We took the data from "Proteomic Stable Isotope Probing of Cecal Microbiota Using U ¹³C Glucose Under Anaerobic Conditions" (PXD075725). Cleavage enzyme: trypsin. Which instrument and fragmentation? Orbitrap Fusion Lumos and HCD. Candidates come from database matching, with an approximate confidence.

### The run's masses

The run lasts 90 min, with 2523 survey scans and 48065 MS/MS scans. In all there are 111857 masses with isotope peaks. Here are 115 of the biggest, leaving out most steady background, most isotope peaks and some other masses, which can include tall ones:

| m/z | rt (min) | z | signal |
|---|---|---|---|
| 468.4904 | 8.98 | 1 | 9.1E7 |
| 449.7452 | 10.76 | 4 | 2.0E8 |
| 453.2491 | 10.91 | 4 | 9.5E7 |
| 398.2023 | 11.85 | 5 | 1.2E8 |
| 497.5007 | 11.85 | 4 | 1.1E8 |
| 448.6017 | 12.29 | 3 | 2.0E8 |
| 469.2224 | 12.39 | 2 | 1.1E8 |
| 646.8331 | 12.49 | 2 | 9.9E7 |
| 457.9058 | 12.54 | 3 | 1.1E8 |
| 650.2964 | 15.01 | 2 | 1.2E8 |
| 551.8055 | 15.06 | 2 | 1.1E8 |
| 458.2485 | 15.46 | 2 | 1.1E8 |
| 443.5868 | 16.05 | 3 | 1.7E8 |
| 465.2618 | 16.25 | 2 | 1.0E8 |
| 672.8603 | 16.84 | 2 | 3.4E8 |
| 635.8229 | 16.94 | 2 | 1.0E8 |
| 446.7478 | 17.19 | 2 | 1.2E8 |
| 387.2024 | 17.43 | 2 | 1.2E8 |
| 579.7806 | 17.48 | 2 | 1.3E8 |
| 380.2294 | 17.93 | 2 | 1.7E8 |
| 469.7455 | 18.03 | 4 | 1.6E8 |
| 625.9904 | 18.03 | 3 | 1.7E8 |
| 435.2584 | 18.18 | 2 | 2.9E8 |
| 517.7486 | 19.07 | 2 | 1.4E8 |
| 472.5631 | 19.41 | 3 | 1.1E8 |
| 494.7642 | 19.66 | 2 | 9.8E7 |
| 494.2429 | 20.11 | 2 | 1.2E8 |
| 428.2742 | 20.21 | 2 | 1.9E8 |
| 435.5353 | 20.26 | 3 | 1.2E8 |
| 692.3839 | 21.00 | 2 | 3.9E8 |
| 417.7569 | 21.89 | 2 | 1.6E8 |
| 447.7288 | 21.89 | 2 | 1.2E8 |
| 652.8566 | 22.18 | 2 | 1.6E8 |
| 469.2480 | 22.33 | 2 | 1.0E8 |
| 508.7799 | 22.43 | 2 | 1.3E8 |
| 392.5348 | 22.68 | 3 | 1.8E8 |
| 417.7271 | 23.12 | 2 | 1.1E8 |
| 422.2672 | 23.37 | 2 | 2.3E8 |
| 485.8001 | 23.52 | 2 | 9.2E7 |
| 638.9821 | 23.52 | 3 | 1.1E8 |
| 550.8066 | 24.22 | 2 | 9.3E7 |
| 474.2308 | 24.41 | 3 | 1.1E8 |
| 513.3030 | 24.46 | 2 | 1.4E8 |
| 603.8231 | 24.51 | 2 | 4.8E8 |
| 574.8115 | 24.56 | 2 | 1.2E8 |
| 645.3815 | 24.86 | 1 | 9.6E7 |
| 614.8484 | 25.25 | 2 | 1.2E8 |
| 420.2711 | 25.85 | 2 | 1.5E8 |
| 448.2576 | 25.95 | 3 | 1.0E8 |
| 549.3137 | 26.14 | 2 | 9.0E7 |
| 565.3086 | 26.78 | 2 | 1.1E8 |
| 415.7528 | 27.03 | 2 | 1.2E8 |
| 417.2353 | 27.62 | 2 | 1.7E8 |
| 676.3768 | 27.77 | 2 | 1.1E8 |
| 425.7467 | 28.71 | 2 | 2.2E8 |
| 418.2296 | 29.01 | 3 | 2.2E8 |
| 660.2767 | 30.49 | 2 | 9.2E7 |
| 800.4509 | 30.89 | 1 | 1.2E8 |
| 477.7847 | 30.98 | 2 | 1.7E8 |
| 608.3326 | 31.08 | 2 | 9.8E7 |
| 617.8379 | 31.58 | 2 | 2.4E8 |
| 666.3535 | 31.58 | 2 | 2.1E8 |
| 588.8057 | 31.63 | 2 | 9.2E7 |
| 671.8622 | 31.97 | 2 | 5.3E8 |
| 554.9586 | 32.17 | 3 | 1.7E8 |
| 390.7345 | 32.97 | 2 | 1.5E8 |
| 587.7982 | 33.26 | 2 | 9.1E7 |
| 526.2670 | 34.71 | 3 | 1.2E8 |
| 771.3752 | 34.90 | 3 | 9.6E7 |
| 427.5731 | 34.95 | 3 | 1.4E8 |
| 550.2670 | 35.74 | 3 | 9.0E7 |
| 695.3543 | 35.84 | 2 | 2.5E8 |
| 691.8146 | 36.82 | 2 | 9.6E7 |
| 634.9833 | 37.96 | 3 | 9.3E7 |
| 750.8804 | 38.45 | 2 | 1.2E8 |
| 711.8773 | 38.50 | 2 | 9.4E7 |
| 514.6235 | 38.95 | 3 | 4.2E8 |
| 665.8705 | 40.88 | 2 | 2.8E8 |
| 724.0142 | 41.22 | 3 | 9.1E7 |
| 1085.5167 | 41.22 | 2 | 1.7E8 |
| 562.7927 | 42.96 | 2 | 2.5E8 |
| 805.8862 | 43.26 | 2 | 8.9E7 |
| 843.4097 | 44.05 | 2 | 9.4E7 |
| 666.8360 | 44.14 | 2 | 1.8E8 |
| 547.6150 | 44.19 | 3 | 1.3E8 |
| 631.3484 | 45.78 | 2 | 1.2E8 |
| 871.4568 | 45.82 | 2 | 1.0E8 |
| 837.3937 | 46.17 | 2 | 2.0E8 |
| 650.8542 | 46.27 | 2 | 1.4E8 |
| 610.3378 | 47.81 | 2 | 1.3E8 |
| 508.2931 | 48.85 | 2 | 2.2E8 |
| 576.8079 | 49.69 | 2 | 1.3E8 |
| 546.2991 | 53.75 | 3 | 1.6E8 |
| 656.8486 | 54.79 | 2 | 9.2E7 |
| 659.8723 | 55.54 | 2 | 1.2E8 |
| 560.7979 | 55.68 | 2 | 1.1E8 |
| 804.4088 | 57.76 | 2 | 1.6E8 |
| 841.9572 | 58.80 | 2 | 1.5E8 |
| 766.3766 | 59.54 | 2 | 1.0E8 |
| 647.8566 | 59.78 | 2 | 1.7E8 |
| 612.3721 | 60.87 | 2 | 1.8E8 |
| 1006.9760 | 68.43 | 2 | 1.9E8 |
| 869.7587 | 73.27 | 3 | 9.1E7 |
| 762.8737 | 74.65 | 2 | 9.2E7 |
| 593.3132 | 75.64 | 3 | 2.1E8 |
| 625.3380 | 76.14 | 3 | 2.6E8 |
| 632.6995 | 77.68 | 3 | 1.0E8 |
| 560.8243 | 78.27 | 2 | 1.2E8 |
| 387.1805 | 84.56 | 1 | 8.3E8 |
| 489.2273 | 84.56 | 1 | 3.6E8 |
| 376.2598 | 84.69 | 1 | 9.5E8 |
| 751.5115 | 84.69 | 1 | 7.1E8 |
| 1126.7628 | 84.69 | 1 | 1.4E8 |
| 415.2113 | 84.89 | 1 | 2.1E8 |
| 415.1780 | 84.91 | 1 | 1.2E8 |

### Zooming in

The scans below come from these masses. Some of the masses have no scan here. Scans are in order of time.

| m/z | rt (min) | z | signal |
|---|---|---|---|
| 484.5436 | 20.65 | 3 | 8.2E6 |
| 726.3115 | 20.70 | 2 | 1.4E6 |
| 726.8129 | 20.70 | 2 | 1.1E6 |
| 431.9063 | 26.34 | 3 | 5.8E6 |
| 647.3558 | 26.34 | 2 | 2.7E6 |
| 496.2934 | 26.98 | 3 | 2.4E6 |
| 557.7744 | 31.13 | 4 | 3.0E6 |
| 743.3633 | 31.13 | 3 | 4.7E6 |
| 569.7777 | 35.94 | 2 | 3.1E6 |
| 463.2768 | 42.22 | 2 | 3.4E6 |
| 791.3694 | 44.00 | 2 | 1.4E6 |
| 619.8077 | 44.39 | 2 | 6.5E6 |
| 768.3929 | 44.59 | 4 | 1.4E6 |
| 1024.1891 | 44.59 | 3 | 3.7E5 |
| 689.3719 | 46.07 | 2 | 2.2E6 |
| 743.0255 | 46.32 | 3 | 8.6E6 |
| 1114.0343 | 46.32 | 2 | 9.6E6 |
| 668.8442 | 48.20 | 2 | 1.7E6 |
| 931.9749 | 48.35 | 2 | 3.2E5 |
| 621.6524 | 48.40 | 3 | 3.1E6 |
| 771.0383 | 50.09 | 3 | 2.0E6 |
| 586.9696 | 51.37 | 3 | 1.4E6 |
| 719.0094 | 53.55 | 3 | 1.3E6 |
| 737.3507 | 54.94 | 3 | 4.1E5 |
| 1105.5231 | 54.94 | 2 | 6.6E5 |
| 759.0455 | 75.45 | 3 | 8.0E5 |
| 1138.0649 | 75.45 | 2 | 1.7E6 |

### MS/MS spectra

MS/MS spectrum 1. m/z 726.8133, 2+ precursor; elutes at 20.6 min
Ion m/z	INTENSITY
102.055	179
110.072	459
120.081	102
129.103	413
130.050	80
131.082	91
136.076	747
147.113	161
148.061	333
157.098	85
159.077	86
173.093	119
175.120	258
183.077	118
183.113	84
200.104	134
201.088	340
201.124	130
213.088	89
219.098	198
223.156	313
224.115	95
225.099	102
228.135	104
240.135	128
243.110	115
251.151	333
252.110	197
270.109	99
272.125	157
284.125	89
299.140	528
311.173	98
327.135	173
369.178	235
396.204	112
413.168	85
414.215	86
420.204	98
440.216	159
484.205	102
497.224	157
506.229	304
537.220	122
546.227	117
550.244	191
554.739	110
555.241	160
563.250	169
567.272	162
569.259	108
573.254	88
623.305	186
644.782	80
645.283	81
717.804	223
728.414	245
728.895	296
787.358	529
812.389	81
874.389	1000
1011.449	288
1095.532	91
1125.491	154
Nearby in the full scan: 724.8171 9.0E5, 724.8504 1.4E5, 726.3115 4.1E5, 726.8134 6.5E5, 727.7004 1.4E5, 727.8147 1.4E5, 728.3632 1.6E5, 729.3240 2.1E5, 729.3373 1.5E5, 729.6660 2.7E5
Interpreted peaks: 175.120: y1, 420.204: y4, 567.272: y5, 787.358: y7, 874.389: y8, 1011.449: y9, 506.229: y9²⁺, 1125.491: y10, 563.250: y10²⁺, 644.782: y11²⁺, 327.135: b2, 550.244: y5-NH3, 497.224: y9-H2O²⁺, 554.739: y10-NH3²⁺, 299.140: a2, 717.804: p-NH3²⁺, 224.115: internal NH-CO, 225.099: internal HS, 252.110: internal NH, 110.072: immonium H, 120.081: immonium F, 136.076: immonium Y, 555.241: y10-NH3²⁺+i, 645.283: y11²⁺+i
First choice: YYNHSGYFGGMR via the M+1 peak (99%)

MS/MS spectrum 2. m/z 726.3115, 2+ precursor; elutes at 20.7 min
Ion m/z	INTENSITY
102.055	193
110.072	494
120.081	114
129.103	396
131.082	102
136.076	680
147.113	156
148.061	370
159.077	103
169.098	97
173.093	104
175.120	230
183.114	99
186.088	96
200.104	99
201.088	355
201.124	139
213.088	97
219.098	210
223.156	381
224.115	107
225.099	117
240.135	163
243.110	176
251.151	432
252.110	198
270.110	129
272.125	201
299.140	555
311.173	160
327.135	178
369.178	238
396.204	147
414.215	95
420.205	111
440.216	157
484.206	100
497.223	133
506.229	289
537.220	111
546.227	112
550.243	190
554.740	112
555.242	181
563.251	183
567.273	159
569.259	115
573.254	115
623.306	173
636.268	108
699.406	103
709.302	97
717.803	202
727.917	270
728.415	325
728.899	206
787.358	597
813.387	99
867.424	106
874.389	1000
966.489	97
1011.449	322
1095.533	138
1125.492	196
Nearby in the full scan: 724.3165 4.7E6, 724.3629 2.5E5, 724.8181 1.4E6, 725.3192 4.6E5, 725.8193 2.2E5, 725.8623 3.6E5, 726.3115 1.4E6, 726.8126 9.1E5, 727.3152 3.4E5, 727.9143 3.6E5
Interpreted peaks: 175.120: y1, 420.205: y4, 567.273: y5, 787.358: y7, 874.389: y8, 1011.449: y9, 506.229: y9²⁺, 1125.492: y10, 563.251: y10²⁺, 327.135: b2, 550.243: y5-NH3, 497.223: y9-H2O²⁺, 554.740: y10-NH3²⁺, 636.268: y11-NH3²⁺, 299.140: a2, 717.803: p-NH3²⁺, 224.115: internal NH-CO, 225.099: internal HS, 252.110: internal NH, 110.072: immonium H, 120.081: immonium F, 136.076: immonium Y
First choice: YYNHSGYFGGMR (99%)

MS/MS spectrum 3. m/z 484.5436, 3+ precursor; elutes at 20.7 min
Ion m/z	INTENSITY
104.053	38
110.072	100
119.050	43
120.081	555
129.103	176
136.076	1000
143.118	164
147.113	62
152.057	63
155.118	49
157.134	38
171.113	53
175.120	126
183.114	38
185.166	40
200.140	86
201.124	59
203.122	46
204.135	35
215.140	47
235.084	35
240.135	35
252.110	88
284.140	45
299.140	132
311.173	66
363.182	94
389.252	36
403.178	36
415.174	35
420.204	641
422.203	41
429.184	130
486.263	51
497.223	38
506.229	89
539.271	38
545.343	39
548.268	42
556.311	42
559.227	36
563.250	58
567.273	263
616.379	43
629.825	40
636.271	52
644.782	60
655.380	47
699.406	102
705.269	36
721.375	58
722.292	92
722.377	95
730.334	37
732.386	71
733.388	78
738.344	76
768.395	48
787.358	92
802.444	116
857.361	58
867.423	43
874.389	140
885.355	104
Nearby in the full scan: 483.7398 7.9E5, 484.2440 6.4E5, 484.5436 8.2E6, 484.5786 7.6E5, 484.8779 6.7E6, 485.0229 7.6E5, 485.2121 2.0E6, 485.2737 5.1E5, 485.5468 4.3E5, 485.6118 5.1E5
Same neutral mass as scan 2, at another charge and at about the same time. Shared peaks include that scan's y1, y4, y5, y7, y8, y9²⁺ and y10²⁺.
Interpreted peaks: 175.120: y1, 363.182: y3, 420.204: y4, 567.273: y5, 284.140: y5²⁺, 730.334: y6, 787.358: y7, 874.389: y8, 506.229: y9²⁺, 563.250: y10²⁺, 644.782: y11²⁺, 722.292: b6, 885.355: b7, 403.178: y4-NH3, 857.361: y8-NH3, 429.184: y8-NH3²⁺, 497.223: y9-H2O²⁺, 636.271: y11-NH3²⁺, 705.269: b6-NH3, 299.140: a2, 252.110: internal NH, 415.174: internal YNH, 104.053: immonium M, 110.072: immonium H, 120.081: immonium F, 136.076: immonium Y
First choice: YYNHSGYFGGMR (99%)

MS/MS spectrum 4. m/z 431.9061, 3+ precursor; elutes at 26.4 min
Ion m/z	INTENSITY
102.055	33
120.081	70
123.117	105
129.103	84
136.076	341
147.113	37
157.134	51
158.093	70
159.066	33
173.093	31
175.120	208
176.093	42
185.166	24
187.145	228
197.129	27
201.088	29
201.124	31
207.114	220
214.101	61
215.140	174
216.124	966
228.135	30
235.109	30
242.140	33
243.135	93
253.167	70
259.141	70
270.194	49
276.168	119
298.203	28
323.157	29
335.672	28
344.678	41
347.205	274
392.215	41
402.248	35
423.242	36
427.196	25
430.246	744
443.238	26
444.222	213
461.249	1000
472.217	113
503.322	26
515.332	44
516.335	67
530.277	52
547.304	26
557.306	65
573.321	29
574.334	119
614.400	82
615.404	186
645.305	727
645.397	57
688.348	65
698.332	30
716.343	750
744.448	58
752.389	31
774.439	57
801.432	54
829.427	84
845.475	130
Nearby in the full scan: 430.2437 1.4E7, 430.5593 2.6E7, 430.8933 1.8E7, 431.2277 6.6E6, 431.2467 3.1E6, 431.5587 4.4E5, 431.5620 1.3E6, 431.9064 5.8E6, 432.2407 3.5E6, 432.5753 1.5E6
Interpreted peaks: 147.113: y1, 503.322: y4, 645.397: y6, 774.439: y7, 845.475: y8, 423.242: y8²⁺, 235.109: b2, 129.103: y1-H2O, 207.114: a2, 102.055: immonium E, 136.076: immonium Y
First choice: AYTLAEAAEKVK (90%)
Likely interfering peptide: LRMEDALNATR, charge 3, m/z 430.56; its peaks: 175.120: y1, 270.194: b2, 276.168: y2, 347.205: y3, 461.249: y4, 530.277: b4, 574.334: y5, 645.305: b5, 716.343: b6, 829.427: b7

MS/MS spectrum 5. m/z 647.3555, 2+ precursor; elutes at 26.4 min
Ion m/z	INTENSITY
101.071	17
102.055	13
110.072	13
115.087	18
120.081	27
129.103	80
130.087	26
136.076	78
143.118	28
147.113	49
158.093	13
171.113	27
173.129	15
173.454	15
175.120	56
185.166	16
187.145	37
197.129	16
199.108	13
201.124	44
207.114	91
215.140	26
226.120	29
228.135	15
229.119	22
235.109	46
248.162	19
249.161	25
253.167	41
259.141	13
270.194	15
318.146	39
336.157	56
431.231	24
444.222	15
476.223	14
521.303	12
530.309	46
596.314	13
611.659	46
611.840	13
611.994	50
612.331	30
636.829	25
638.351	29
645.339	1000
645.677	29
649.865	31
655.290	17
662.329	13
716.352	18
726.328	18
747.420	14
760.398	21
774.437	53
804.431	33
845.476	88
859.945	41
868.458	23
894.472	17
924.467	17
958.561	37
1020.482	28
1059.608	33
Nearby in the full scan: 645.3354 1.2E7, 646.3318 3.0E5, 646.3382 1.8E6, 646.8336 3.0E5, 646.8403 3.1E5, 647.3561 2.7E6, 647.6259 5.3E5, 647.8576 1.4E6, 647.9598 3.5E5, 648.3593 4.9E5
The same neutral mass as scan 4, at another charge and at about the same time. Recurring here: scan 4's b2, y1, y7 and y8.
Interpreted peaks: 147.113: y1, 774.437: y7, 845.476: y8, 958.561: y9, 1059.608: y10, 530.309: y10²⁺, 611.840: y11²⁺, 235.109: b2, 336.157: b3, 129.103: y1-H2O, 130.087: y1-NH3, 521.303: y10-H2O²⁺, 318.146: b3-H2O, 431.231: b4-H2O, 207.114: a2, 638.351: p-H2O²⁺, 102.055: immonium E, 136.076: immonium Y
First choice: AYTLAEAAEKVK (99%)

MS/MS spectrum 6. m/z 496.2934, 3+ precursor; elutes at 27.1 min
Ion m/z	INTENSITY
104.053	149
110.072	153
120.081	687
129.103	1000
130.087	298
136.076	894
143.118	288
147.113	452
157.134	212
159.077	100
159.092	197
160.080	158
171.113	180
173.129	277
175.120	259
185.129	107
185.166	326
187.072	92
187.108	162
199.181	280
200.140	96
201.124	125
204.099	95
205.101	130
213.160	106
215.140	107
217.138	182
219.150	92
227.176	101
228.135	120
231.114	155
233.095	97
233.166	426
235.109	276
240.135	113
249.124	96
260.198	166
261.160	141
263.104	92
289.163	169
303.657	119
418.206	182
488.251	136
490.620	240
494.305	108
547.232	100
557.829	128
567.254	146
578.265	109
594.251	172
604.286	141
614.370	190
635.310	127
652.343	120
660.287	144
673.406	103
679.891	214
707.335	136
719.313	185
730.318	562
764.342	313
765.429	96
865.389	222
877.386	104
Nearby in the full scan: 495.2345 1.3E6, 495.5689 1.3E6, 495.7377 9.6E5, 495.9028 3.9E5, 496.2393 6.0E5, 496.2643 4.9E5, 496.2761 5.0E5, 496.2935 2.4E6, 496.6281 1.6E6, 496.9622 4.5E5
Interpreted peaks: 147.113: y1, 260.198: y2, 557.829: y11²⁺, 614.370: y12²⁺, 679.891: y13²⁺, 129.103: y1-H2O, 130.087: y1-NH3, 490.620: p-NH3³⁺, 104.053: immonium M
First choice: KMIAEGALKDAVIK (90%)

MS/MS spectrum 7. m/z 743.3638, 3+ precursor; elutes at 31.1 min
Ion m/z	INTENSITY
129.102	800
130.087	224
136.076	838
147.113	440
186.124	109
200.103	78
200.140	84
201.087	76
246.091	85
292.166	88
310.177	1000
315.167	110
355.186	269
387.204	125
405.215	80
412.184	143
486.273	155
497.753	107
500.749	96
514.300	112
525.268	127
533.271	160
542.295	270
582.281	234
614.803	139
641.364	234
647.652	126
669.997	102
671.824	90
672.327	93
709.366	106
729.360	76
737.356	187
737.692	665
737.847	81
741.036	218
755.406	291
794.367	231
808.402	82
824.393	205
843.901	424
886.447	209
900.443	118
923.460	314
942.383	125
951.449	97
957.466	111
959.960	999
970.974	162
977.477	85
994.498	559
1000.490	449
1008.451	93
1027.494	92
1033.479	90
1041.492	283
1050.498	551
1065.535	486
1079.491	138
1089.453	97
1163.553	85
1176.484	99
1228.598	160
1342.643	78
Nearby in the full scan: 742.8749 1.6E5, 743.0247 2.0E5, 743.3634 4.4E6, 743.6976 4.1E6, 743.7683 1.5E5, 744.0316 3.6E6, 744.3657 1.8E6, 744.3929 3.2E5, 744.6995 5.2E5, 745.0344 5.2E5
Interpreted peaks: 147.113: y1, 310.177: y2, 709.366: y6, 355.186: y6²⁺, 824.393: y7, 923.460: y8, 994.498: y9, 497.753: y9²⁺, 1065.535: y10, 533.271: y10²⁺, 1228.598: y11, 614.803: y11²⁺, 1342.643: y12, 671.824: y12²⁺, 794.367: y14²⁺, 843.901: y15²⁺, 900.443: y16²⁺, 957.466: y17²⁺, 1050.498: y19²⁺, 186.124: b2, 315.167: b3, 542.295: b5, 641.364: b6, 755.406: b7, 886.447: b8, 1000.490: b9, 500.749: b9²⁺, 1163.553: b10, 582.281: b10²⁺, 959.960: b18²⁺, 1041.492: b19²⁺, 129.102: y1-H2O, 130.087: y1-NH3, 292.166: y2-H2O, 977.477: y9-NH3, 412.184: b4-NH3, 525.268: b5-NH3, 951.449: b18-NH3²⁺, 514.300: a5, 737.692: p-NH3³⁺, 246.091: internal NM, 405.215: internal YAAV, 136.076: immonium Y, 672.327: y12²⁺+i
First choice: KGENIVNMNYAAVDRGGEYK (99%)

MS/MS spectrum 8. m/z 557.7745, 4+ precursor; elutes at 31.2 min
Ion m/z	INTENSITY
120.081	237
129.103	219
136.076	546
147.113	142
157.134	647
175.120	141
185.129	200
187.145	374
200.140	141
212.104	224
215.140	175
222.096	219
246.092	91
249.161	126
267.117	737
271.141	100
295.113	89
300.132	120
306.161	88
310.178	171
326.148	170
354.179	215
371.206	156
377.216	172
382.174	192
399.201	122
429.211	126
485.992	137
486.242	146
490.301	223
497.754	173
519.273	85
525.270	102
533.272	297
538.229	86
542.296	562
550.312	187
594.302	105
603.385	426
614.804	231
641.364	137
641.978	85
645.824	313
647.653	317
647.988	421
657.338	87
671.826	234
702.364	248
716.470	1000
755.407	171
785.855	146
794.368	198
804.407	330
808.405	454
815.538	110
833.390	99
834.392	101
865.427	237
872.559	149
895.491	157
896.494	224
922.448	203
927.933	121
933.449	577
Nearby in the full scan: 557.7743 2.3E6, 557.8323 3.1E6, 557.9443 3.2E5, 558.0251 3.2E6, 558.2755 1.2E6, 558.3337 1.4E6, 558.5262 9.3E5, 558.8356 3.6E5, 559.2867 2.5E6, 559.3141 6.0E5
Same neutral mass as scan 7, at another charge and at about the same time. Recurring here: that scan's b7, y1, y2, y9²⁺, y10²⁺, y11²⁺, y12²⁺ and y14²⁺.
Interpreted peaks: 147.113: y1, 310.178: y2, 497.754: y9²⁺, 533.272: y10²⁺, 614.804: y11²⁺, 671.826: y12²⁺, 794.368: y14²⁺, 429.211: b4, 542.296: b5, 641.364: b6, 755.407: b7, 129.103: y1-H2O, 785.855: y14-NH3²⁺, 525.270: b5-NH3, 371.206: internal VDR, 136.076: immonium Y
First choice: KGENIVNMNYAAVDRGGEYK (99%)
Likely interfering peptide: GANGVILITTR, charge 2, m/z 557.83; its peaks: 175.120: y1, 300.132: b4, 377.216: y3, 399.201: b5, 490.301: y4, 603.385: y5, 716.470: y6, 815.538: y7, 872.559: y8

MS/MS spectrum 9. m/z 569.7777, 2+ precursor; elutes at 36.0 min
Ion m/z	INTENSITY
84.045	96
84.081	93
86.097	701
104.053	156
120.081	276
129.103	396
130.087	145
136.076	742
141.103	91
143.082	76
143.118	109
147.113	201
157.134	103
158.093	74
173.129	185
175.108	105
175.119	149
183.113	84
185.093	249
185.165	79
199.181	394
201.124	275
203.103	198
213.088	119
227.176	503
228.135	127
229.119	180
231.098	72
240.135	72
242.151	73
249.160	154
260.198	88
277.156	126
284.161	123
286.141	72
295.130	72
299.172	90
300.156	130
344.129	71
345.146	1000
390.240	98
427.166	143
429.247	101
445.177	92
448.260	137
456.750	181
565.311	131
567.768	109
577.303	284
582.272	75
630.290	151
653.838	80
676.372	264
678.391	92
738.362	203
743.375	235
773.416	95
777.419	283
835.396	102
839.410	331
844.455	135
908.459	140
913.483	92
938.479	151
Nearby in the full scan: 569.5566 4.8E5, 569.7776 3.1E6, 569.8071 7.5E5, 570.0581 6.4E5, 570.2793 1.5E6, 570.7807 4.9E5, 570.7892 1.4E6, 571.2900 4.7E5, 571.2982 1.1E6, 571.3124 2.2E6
Interpreted peaks: 147.113: y1, 260.198: y2, 448.260: y4, 577.303: y5, 676.372: y6, 777.419: y7, 908.459: y8, 231.098: b2, 129.103: y1-H2O, 130.087: y1-NH3, 213.088: b2-H2O, 344.129: b3-H2O, 445.177: b4-H2O, 203.103: a2, 286.141: internal VEG, 84.045: immonium E-H2O, 84.081: immonium K-NH3, 86.097: immonium L/I, 104.053: immonium M
First choice: ETMTVEGMIK (99%)

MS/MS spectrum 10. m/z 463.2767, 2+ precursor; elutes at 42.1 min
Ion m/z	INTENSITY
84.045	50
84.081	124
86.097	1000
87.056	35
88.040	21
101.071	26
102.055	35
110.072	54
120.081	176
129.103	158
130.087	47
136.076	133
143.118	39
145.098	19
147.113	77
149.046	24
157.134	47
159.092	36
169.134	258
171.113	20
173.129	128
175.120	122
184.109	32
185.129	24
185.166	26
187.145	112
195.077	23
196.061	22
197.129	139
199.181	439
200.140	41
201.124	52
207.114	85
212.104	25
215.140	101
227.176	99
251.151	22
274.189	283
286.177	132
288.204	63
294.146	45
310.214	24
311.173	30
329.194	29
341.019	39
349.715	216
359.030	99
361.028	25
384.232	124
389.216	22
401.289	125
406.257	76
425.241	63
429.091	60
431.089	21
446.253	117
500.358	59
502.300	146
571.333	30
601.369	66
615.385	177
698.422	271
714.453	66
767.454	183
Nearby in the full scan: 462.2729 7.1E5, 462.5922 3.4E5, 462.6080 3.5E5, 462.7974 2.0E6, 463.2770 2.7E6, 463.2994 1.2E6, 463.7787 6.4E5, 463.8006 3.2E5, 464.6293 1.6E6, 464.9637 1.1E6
Interpreted peaks: 175.120: y1, 288.204: y2, 401.289: y3, 500.358: y4, 615.385: y5, 714.453: y6, 406.257: y7²⁺, 212.104: b2, 311.173: b3, 195.077: b2-NH3, 294.146: b3-NH3, 87.056: a1, 184.109: a2, 86.097: immonium L/I, 88.040: immonium D
First choice: NPVDVLLR (99%)
Likely interfering peptide: IIPVIDVR, charge 2, m/z 462.80; its peaks: 227.176: b2, 274.189: y2, 389.216: y3, 502.300: y4, 601.369: y5, 698.422: y6

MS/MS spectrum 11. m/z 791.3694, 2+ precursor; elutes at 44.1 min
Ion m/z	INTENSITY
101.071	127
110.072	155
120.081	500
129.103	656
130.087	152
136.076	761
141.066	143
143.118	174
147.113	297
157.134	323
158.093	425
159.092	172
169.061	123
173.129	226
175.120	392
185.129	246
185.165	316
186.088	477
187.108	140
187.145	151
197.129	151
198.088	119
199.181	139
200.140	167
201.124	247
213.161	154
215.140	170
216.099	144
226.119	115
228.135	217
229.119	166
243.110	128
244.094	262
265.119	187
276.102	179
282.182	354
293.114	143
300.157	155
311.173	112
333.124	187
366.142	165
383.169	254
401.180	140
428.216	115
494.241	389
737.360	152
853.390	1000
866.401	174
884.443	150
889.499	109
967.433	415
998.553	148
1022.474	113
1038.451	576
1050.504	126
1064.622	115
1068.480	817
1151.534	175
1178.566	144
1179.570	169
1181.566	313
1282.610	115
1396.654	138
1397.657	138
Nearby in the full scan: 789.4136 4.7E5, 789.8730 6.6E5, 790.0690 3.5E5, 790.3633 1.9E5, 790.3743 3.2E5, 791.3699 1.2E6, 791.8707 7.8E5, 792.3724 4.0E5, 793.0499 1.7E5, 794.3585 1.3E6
Interpreted peaks: 175.120: y1, 494.241: y4, 853.390: y7, 967.433: y8, 1068.480: y9, 1181.566: y10, 1282.610: y11, 1396.654: y13, 186.088: b2, 243.110: b3, 401.180: b5, 169.061: b2-NH3, 383.169: b5-H2O, 158.093: a2, 198.088: internal GGT-H2O, 216.099: internal GGT, 120.081: immonium F, 1397.657: y13+i
First choice: NAGGTITNPFDSTMR (99%)

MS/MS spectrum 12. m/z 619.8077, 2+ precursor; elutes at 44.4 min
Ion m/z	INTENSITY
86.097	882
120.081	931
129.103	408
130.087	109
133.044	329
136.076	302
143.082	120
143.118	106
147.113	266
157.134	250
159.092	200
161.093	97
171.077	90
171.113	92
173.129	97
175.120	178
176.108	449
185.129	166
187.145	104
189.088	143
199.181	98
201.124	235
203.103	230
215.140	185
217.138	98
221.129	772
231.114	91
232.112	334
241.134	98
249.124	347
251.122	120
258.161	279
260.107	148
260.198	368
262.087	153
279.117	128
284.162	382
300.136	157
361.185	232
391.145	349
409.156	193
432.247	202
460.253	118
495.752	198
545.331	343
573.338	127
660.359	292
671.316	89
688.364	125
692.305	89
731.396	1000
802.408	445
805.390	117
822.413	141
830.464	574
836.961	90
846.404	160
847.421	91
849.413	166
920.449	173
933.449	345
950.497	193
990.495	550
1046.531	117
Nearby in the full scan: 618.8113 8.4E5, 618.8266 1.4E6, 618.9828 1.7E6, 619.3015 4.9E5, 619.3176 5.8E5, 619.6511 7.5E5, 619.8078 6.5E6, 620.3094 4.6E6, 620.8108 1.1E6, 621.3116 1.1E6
Interpreted peaks: 147.113: y1, 260.198: y2, 432.247: y4, 545.331: y5, 660.359: y6, 731.396: y7, 830.464: y8, 990.495: y9, 495.752: y9²⁺, 249.124: b2, 409.156: b3, 129.103: y1-H2O, 130.087: y1-NH3, 231.114: b2-H2O, 391.145: b3-H2O, 221.129: a2, 143.118: internal VA-CO, 171.113: internal VA, 232.112: internal C(cam)V-CO, 260.107: internal C(cam)V, 262.087: internal TC(cam), 86.097: immonium L/I, 120.081: immonium F, 133.044: immonium C(cam)
First choice: FTC(cam)VADIGDLK (99%)

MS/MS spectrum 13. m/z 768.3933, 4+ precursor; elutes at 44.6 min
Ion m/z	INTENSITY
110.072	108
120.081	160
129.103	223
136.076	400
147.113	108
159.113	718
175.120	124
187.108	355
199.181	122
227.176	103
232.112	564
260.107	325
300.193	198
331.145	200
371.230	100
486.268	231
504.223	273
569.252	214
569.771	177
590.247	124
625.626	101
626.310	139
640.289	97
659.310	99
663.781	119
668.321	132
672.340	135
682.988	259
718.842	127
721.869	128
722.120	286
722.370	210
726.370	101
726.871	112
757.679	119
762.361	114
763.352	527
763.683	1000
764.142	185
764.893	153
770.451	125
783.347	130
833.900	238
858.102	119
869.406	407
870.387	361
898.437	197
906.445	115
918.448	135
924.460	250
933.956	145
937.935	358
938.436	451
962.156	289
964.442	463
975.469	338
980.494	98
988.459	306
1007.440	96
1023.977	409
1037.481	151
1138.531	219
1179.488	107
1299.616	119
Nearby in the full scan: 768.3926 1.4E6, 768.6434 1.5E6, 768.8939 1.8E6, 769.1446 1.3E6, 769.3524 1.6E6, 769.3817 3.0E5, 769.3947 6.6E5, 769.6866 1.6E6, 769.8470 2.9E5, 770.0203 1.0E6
Interpreted peaks: 147.113: y1, 486.268: y5, 918.448: y9, 975.469: y10, 1138.531: y11, 569.771: y11²⁺, 626.310: y12²⁺, 726.370: y14²⁺, 898.437: y17²⁺, 933.956: y18²⁺, 924.460: y26³⁺, 962.156: y27³⁺, 721.869: y27⁴⁺, 187.108: b2, 300.193: b3, 371.230: b4, 129.103: y1-H2O, 159.113: a2, 764.142: p-NH3⁴⁺, 136.076: immonium Y, 722.120: y27⁴⁺+i, 722.370: y27⁴⁺+2i, 726.871: y14²⁺+i
First choice: SVIAEKYGKDLAENTSILYGGSC(cam)KPGNAK (90%)

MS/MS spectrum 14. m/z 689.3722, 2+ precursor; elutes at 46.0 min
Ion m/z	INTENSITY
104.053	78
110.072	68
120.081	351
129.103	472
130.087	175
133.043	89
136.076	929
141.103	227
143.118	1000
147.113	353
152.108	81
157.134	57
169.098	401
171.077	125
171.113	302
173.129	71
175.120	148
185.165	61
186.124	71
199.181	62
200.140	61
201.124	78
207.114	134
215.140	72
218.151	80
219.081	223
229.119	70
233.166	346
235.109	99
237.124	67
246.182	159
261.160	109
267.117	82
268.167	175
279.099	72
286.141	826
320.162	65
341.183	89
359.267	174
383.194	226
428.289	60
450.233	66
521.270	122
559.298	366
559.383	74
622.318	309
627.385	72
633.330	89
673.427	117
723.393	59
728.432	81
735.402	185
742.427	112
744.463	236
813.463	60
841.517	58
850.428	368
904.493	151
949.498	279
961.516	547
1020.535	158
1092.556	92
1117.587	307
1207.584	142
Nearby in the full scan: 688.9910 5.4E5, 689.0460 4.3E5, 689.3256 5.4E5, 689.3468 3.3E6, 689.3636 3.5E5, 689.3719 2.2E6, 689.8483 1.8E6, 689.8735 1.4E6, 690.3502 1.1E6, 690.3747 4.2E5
Interpreted peaks: 175.120: y1, 450.233: y4, 521.270: y5, 622.318: y6, 735.402: y7, 850.428: y8, 949.498: y9, 1020.535: y10, 1117.587: y11, 559.298: y11²⁺, 261.160: b2, 233.166: a2, 268.167: internal PAV, 383.194: internal PAVD, 120.081: immonium F
First choice: IFPAVDITASSTR (99%)
Likely interfering peptide: GIDMGC(cam)ANSILVK, charge 2, m/z 689.35; its peaks: 147.113: y1, 171.113: b2, 246.182: y2, 286.141: b3, 359.267: y3, 559.383: y5, 673.427: y6, 744.463: y7, 904.493: y8, 961.516: y9, 1092.556: y10, 1207.584: y11

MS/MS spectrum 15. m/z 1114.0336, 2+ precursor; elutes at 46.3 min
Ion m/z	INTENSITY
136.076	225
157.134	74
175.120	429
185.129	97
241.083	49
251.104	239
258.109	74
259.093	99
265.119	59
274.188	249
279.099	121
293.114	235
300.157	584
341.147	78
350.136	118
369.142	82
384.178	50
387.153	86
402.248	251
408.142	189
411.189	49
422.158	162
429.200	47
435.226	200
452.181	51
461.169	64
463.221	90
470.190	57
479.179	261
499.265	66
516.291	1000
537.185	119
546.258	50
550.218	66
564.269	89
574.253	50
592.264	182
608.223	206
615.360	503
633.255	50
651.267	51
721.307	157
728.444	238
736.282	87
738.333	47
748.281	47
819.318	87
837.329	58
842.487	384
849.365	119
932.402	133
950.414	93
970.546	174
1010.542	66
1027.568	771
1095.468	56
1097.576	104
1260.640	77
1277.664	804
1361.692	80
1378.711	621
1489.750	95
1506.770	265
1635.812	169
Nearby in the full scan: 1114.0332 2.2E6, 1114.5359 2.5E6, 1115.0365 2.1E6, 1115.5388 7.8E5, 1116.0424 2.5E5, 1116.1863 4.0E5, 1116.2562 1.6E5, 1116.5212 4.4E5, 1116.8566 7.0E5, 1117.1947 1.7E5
Interpreted peaks: 175.120: y1, 274.188: y2, 402.248: y3, 516.291: y4, 615.360: y5, 728.444: y6, 842.487: y7, 970.546: y8, 1027.568: y9, 1277.664: y11, 1378.711: y12, 1506.770: y13, 1635.812: y14, 185.129: b2, 300.157: b3, 463.221: b4, 592.264: b5, 721.307: b6, 849.365: b7, 950.414: b8, 499.265: y4-NH3, 1010.542: y9-NH3, 1097.576: y10-NH3, 1260.640: y11-NH3, 1361.692: y12-NH3, 1489.750: y13-NH3, 574.253: b5-H2O, 932.402: b8-H2O, 1095.468: b9-H2O, 157.134: a2, 435.226: a4, 564.269: a5, 241.083: internal EE-H2O, 251.104: internal YS, 258.109: internal EQ, 259.093: internal EE, 265.119: internal TY, 279.099: internal DY, 293.114: internal YE, 350.136: internal ADY, 369.142: internal EEQ-H2O, 387.153: internal EEQ, 408.142: internal DYE, 422.158: internal YEE, 479.179: internal ADYE, 537.185: internal DYEE, 550.218: internal YEEQ, 136.076: immonium Y
First choice: IADYEEQTYSGQNLVNQVR (99%)

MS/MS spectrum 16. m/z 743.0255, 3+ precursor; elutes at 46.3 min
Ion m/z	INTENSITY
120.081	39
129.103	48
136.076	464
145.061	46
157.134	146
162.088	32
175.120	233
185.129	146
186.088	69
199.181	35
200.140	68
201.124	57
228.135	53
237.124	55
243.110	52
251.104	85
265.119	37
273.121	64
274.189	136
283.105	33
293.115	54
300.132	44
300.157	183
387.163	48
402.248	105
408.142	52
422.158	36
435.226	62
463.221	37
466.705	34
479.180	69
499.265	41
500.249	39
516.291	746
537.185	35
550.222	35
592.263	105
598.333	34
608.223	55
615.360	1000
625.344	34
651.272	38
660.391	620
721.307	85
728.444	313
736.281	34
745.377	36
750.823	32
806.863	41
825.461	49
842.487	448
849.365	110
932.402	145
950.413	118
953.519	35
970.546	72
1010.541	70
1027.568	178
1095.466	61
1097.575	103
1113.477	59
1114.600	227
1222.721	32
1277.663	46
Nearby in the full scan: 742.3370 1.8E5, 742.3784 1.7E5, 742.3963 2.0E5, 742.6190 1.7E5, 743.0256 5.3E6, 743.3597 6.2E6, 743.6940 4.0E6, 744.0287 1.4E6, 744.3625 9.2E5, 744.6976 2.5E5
Same neutral mass as scan 15, at another charge and at about the same time. The peaks in common include scan 15's y3, y4, y5, y6, y7, y8, y9 and y11.
Interpreted peaks: 175.120: y1, 274.189: y2, 402.248: y3, 516.291: y4, 615.360: y5, 728.444: y6, 842.487: y7, 970.546: y8, 1027.568: y9, 1114.600: y10, 1277.663: y11, 185.129: b2, 300.157: b3, 463.221: b4, 592.263: b5, 721.307: b6, 849.365: b7, 950.413: b8, 1113.477: b9, 499.265: y4-NH3, 598.333: y5-NH3, 825.461: y7-NH3, 953.519: y8-NH3, 1010.541: y9-NH3, 1097.575: y10-NH3, 745.377: y13-NH3²⁺, 932.402: b8-H2O, 1095.466: b9-H2O, 157.134: a2, 435.226: a4, 145.061: internal SG, 186.088: internal GQ, 200.140: internal NL-CO, 228.135: internal NL, 237.124: internal TY-CO, 243.110: internal QN, 251.104: internal YS, 265.119: internal TY, 273.121: internal SGQ, 293.115: internal YE, 300.132: internal GQN, 387.163: internal SGQN, 408.142: internal DYE, 422.158: internal YEE, 479.180: internal ADYE, 537.185: internal DYEE, 136.076: immonium Y
First choice: IADYEEQTYSGQNLVNQVR (99%)

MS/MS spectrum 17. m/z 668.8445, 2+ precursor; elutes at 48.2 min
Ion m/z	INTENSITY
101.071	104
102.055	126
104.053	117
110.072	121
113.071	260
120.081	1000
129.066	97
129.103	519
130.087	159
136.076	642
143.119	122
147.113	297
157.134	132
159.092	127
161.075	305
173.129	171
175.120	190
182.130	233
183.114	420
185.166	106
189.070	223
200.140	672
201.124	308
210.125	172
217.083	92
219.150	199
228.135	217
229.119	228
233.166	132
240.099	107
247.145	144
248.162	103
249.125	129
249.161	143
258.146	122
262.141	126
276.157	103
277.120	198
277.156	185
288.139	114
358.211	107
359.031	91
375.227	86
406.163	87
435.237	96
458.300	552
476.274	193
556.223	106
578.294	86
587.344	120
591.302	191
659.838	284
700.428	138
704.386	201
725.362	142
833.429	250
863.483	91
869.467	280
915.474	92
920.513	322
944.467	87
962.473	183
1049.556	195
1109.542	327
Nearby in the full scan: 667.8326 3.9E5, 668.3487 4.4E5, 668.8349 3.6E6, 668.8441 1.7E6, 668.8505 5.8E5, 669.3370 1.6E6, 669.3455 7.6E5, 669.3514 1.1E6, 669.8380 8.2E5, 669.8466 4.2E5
Interpreted peaks: 147.113: y1, 248.162: y2, 458.300: y4, 587.344: y5, 700.428: y6, 863.483: y7, 920.513: y8, 1049.556: y9, 189.070: b2, 288.139: b3, 129.103: y1-H2O, 130.087: y1-NH3, 161.075: a2, 659.838: p-H2O²⁺, 102.055: immonium E, 104.053: immonium M, 136.076: immonium Y
First choice: GMVEGYIEPLTK (99%)
Likely interfering peptide: QVFEEIDSLEK, charge 2, m/z 668.84; its peaks: 228.135: b2, 276.157: y2, 476.274: y4, 591.302: y5, 704.386: y6, 833.429: y7, 962.473: y8, 1109.542: y9

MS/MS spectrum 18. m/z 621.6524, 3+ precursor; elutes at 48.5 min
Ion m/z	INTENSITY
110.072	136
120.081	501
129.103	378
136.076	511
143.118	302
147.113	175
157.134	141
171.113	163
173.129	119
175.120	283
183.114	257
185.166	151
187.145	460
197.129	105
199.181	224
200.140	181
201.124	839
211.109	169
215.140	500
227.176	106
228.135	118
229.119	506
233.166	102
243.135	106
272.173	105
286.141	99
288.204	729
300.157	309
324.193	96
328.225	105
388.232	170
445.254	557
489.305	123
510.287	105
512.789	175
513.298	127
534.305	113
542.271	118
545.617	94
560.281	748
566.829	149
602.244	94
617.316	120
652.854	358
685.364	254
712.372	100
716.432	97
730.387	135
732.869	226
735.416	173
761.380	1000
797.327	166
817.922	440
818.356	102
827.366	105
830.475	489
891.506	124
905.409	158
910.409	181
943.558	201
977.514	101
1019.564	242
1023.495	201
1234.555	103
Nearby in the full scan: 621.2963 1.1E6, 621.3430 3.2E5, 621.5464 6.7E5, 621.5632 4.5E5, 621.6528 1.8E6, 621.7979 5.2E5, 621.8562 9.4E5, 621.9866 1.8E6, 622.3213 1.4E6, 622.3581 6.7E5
Interpreted peaks: 175.120: y1, 288.204: y2, 735.416: y6, 891.506: y8, 1019.564: y10, 510.287: y10²⁺, 566.829: y11²⁺, 652.854: y13²⁺, 732.869: y14²⁺, 761.380: y15²⁺, 817.922: y16²⁺, 545.617: y16³⁺, 229.119: b2, 211.109: b2-H2O, 324.193: b3-H2O, 201.124: a2, 228.135: internal AGV, 286.141: internal GDI, 120.081: immonium F
First choice: EVIGC(cam)GDIGAGVGFKDIR (99%)
Likely interfering peptide: DKDENPYYQHLYSVGLDGGGVR, charge 4, m/z 621.30; its peaks: 388.232: y4, 445.254: y5, 560.281: y6, 602.244: b5, 730.387: y8

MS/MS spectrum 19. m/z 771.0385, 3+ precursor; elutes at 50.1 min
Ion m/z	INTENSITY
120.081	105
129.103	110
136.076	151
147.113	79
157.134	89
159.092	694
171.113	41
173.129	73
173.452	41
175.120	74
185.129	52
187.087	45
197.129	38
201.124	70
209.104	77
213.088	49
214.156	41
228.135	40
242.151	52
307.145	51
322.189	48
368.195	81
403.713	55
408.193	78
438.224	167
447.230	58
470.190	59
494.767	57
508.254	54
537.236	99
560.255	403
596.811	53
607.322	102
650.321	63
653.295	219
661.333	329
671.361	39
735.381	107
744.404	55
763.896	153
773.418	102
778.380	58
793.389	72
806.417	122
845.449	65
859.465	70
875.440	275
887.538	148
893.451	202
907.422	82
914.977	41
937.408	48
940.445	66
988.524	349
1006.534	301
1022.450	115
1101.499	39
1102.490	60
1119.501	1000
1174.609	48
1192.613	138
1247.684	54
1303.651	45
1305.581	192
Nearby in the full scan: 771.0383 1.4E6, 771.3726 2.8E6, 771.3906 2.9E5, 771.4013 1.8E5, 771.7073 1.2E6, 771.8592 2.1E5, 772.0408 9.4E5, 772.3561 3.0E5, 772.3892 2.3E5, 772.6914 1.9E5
Interpreted peaks: 147.113: y1, 307.145: y2, 408.193: y3, 537.236: y4, 650.321: y5, 778.380: y6, 907.422: y7, 1022.450: y8, 1119.501: y9, 560.255: y9²⁺, 1305.581: y10, 653.295: y10²⁺, 209.104: b2, 322.189: b3, 508.254: b5, 607.322: b6, 735.381: b7, 368.195: b7²⁺, 806.417: b8, 403.713: b8²⁺, 893.451: b9, 447.230: b9²⁺, 1006.534: b10, 1192.613: b11, 596.811: b11²⁺, 129.103: y1-H2O, 1101.499: y9-H2O, 875.440: b9-H2O, 438.224: b9-H2O²⁺, 988.524: b10-H2O, 494.767: b10-H2O²⁺, 1174.609: b11-H2O, 171.113: internal IG, 173.129: internal SI-CO, 201.124: internal SI, 213.088: internal PD, 214.156: internal QI-CO, 228.135: internal VQ, 242.151: internal QI, 470.190: internal PDEQ, 159.092: immonium W
First choice: AHIGEVQASIWPDEQIETC(cam)K (99%)

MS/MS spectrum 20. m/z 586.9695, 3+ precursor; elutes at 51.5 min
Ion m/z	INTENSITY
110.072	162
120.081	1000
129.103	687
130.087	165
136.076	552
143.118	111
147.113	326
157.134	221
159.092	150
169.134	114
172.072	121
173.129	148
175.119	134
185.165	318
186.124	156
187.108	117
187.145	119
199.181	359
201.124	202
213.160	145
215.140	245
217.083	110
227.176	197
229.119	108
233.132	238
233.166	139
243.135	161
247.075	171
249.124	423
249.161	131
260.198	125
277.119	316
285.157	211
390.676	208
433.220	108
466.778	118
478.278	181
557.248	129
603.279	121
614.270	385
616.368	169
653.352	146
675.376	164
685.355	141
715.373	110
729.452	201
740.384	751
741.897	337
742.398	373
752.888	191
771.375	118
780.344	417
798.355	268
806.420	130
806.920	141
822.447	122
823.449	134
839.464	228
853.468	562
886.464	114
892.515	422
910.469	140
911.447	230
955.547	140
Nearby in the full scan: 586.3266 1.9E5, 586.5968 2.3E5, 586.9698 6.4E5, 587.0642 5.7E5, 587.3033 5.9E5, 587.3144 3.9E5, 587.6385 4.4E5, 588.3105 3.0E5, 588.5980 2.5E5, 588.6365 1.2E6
Interpreted peaks: 147.113: y1, 839.464: y7, 685.355: y12²⁺, 741.897: y13²⁺, 806.420: y14²⁺, 277.119: b2, 129.103: y1-H2O, 130.087: y1-NH3, 822.447: y7-NH3, 249.124: a2, 120.081: immonium F, 136.076: immonium Y, 742.398: y13²⁺+i, 806.920: y14²⁺+i
First choice: FEIDETGKPVSVYFK (90%)

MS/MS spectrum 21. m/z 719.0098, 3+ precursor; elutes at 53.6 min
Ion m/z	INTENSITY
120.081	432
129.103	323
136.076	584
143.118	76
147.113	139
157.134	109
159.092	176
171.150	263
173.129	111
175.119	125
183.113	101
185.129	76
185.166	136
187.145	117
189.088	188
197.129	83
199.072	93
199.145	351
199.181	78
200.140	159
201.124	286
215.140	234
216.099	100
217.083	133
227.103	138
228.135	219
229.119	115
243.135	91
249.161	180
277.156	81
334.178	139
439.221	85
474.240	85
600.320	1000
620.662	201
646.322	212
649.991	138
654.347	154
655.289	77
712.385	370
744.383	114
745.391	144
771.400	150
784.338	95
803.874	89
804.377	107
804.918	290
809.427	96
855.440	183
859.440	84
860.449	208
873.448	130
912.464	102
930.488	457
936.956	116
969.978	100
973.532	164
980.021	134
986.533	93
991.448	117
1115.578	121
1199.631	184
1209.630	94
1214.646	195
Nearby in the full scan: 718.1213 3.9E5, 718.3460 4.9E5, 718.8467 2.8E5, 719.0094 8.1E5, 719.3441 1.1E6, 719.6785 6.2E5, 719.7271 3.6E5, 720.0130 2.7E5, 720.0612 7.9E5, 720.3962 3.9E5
Interpreted peaks: 804.918: y14²⁺, 855.440: y15²⁺, 912.464: y16²⁺, 969.978: y17²⁺, 217.083: b2, 199.072: b2-H2O, 189.088: a2, 136.076: immonium Y
First choice: DTDNTGISSELEQYAIKRD (60%)

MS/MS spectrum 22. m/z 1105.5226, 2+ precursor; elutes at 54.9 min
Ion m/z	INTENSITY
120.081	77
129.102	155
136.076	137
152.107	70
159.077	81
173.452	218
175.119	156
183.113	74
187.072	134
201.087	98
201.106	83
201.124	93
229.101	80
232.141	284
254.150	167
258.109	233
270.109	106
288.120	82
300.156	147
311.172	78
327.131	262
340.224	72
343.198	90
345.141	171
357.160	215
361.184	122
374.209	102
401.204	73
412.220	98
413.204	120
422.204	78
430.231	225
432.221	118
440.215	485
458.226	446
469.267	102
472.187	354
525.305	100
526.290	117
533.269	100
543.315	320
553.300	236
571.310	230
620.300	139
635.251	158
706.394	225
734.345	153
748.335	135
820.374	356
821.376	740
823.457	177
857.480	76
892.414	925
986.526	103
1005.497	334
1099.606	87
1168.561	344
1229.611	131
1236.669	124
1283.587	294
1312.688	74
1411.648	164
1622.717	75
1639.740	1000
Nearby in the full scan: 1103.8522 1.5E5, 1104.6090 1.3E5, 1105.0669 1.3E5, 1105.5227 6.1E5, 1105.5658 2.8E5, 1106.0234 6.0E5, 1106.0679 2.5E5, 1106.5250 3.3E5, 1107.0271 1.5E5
Interpreted peaks: 175.119: y1, 232.141: y2, 361.184: y3, 432.221: y4, 533.269: y5, 620.300: y6, 734.345: y7, 821.376: y8, 892.414: y9, 1005.497: y10, 1168.561: y11, 1283.587: y12, 1411.648: y13, 1639.740: y15, 820.374: y15²⁺, 201.124: b2, 401.204: b4, 458.226: b5, 571.310: b6, 1622.717: y15-NH3, 183.113: b2-H2O, 254.150: b3-H2O, 440.215: b5-H2O, 553.300: b6-H2O, 430.231: a5, 543.315: a6, 159.077: internal SA, 187.072: internal EG, 201.087: internal AE, 201.106: internal PM-CO, 229.101: internal PM, 258.109: internal AEG, 270.109: internal SAE-H2O, 288.120: internal SAE, 300.156: internal EGL, 345.141: internal SAEG, 357.160: internal PMQ, 472.187: internal PMQD, 635.251: internal PMQDY, 748.335: internal PMQDYI, 136.076: immonium Y
First choice: LSAEGLPMQDYIASNSTAEGR (99%)

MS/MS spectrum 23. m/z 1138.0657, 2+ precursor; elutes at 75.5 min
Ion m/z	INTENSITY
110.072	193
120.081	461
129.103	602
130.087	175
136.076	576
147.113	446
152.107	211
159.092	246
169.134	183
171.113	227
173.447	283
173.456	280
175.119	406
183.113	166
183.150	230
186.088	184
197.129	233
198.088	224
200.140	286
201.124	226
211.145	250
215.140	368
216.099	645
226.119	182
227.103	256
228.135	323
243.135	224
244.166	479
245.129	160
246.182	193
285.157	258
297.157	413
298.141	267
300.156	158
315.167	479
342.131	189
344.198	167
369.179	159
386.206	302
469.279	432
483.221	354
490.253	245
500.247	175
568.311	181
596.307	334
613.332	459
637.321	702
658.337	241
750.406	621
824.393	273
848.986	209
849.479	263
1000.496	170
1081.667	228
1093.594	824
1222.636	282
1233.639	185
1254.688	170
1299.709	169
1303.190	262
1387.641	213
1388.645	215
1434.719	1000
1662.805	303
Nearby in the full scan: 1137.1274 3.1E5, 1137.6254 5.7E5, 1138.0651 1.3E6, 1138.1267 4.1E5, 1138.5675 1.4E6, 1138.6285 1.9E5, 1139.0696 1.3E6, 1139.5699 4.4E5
Interpreted peaks: 147.113: y1, 246.182: y2, 490.253: y4, 637.321: y5, 750.406: y6, 849.479: y7, 1093.594: y9, 1222.636: y10, 1434.719: y12, 1662.805: y15, 216.099: b2, 315.167: b3, 386.206: b4, 500.247: b5, 613.332: b6, 129.103: y1-H2O, 130.087: y1-NH3, 198.088: b2-H2O, 297.157: b3-H2O, 298.141: b3-NH3, 369.179: b4-NH3, 483.221: b5-NH3, 596.307: b6-NH3, 824.393: b9-NH3, 171.113: internal VA, 183.113: internal TV-H2O, 186.088: internal AN, 200.140: internal NL-CO, 201.124: internal TV, 227.103: internal EP, 228.135: internal NL, 245.129: internal PF, 285.157: internal VAN, 342.131: internal PDE, 344.198: internal PFV, 120.081: immonium F
First choice: NTVANLGGNPDEPFVIFDEVK (99%)

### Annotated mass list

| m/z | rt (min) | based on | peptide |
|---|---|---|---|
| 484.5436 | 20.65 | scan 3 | YYNHSGYFGGMR |
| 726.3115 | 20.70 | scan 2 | YYNHSGYFGGMR |
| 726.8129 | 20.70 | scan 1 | YYNHSGYFGGMR via the M+1 peak |
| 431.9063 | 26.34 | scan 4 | AYTLAEAAEKVK |
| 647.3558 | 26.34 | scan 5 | AYTLAEAAEKVK |
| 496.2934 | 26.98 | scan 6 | KMIAEGALKDAVIK |
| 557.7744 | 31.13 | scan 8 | KGENIVNMNYAAVDRGGEYK |
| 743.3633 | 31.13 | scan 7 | KGENIVNMNYAAVDRGGEYK |
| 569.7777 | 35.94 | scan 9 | ETMTVEGMIK |
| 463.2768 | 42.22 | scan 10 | NPVDVLLR |
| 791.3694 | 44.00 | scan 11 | NAGGTITNPFDSTMR |
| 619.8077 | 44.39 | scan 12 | FTC(cam)VADIGDLK |
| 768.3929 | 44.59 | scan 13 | SVIAEKYGKDLAENTSILYGGSC(cam)KPGNAK |
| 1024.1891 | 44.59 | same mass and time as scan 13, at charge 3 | SVIAEKYGKDLAENTSILYGGSC(cam)KPGNAK |
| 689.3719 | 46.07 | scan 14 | IFPAVDITASSTR |
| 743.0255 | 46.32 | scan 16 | IADYEEQTYSGQNLVNQVR |
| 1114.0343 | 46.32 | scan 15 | IADYEEQTYSGQNLVNQVR |
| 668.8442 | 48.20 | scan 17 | GMVEGYIEPLTK |
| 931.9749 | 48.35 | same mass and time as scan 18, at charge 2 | EVIGC(cam)GDIGAGVGFKDIR |
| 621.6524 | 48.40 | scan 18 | EVIGC(cam)GDIGAGVGFKDIR |
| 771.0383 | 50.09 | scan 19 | AHIGEVQASIWPDEQIETC(cam)K |
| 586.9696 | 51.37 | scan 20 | FEIDETGKPVSVYFK |
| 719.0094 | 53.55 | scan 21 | DTDNTGISSELEQYAIKRD (uncertain) |
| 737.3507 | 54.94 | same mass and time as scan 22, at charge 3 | LSAEGLPMQDYIASNSTAEGR |
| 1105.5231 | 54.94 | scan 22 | LSAEGLPMQDYIASNSTAEGR |
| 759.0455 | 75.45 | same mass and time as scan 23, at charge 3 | NTVANLGGNPDEPFVIFDEVK |
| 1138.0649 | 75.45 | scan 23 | NTVANLGGNPDEPFVIFDEVK |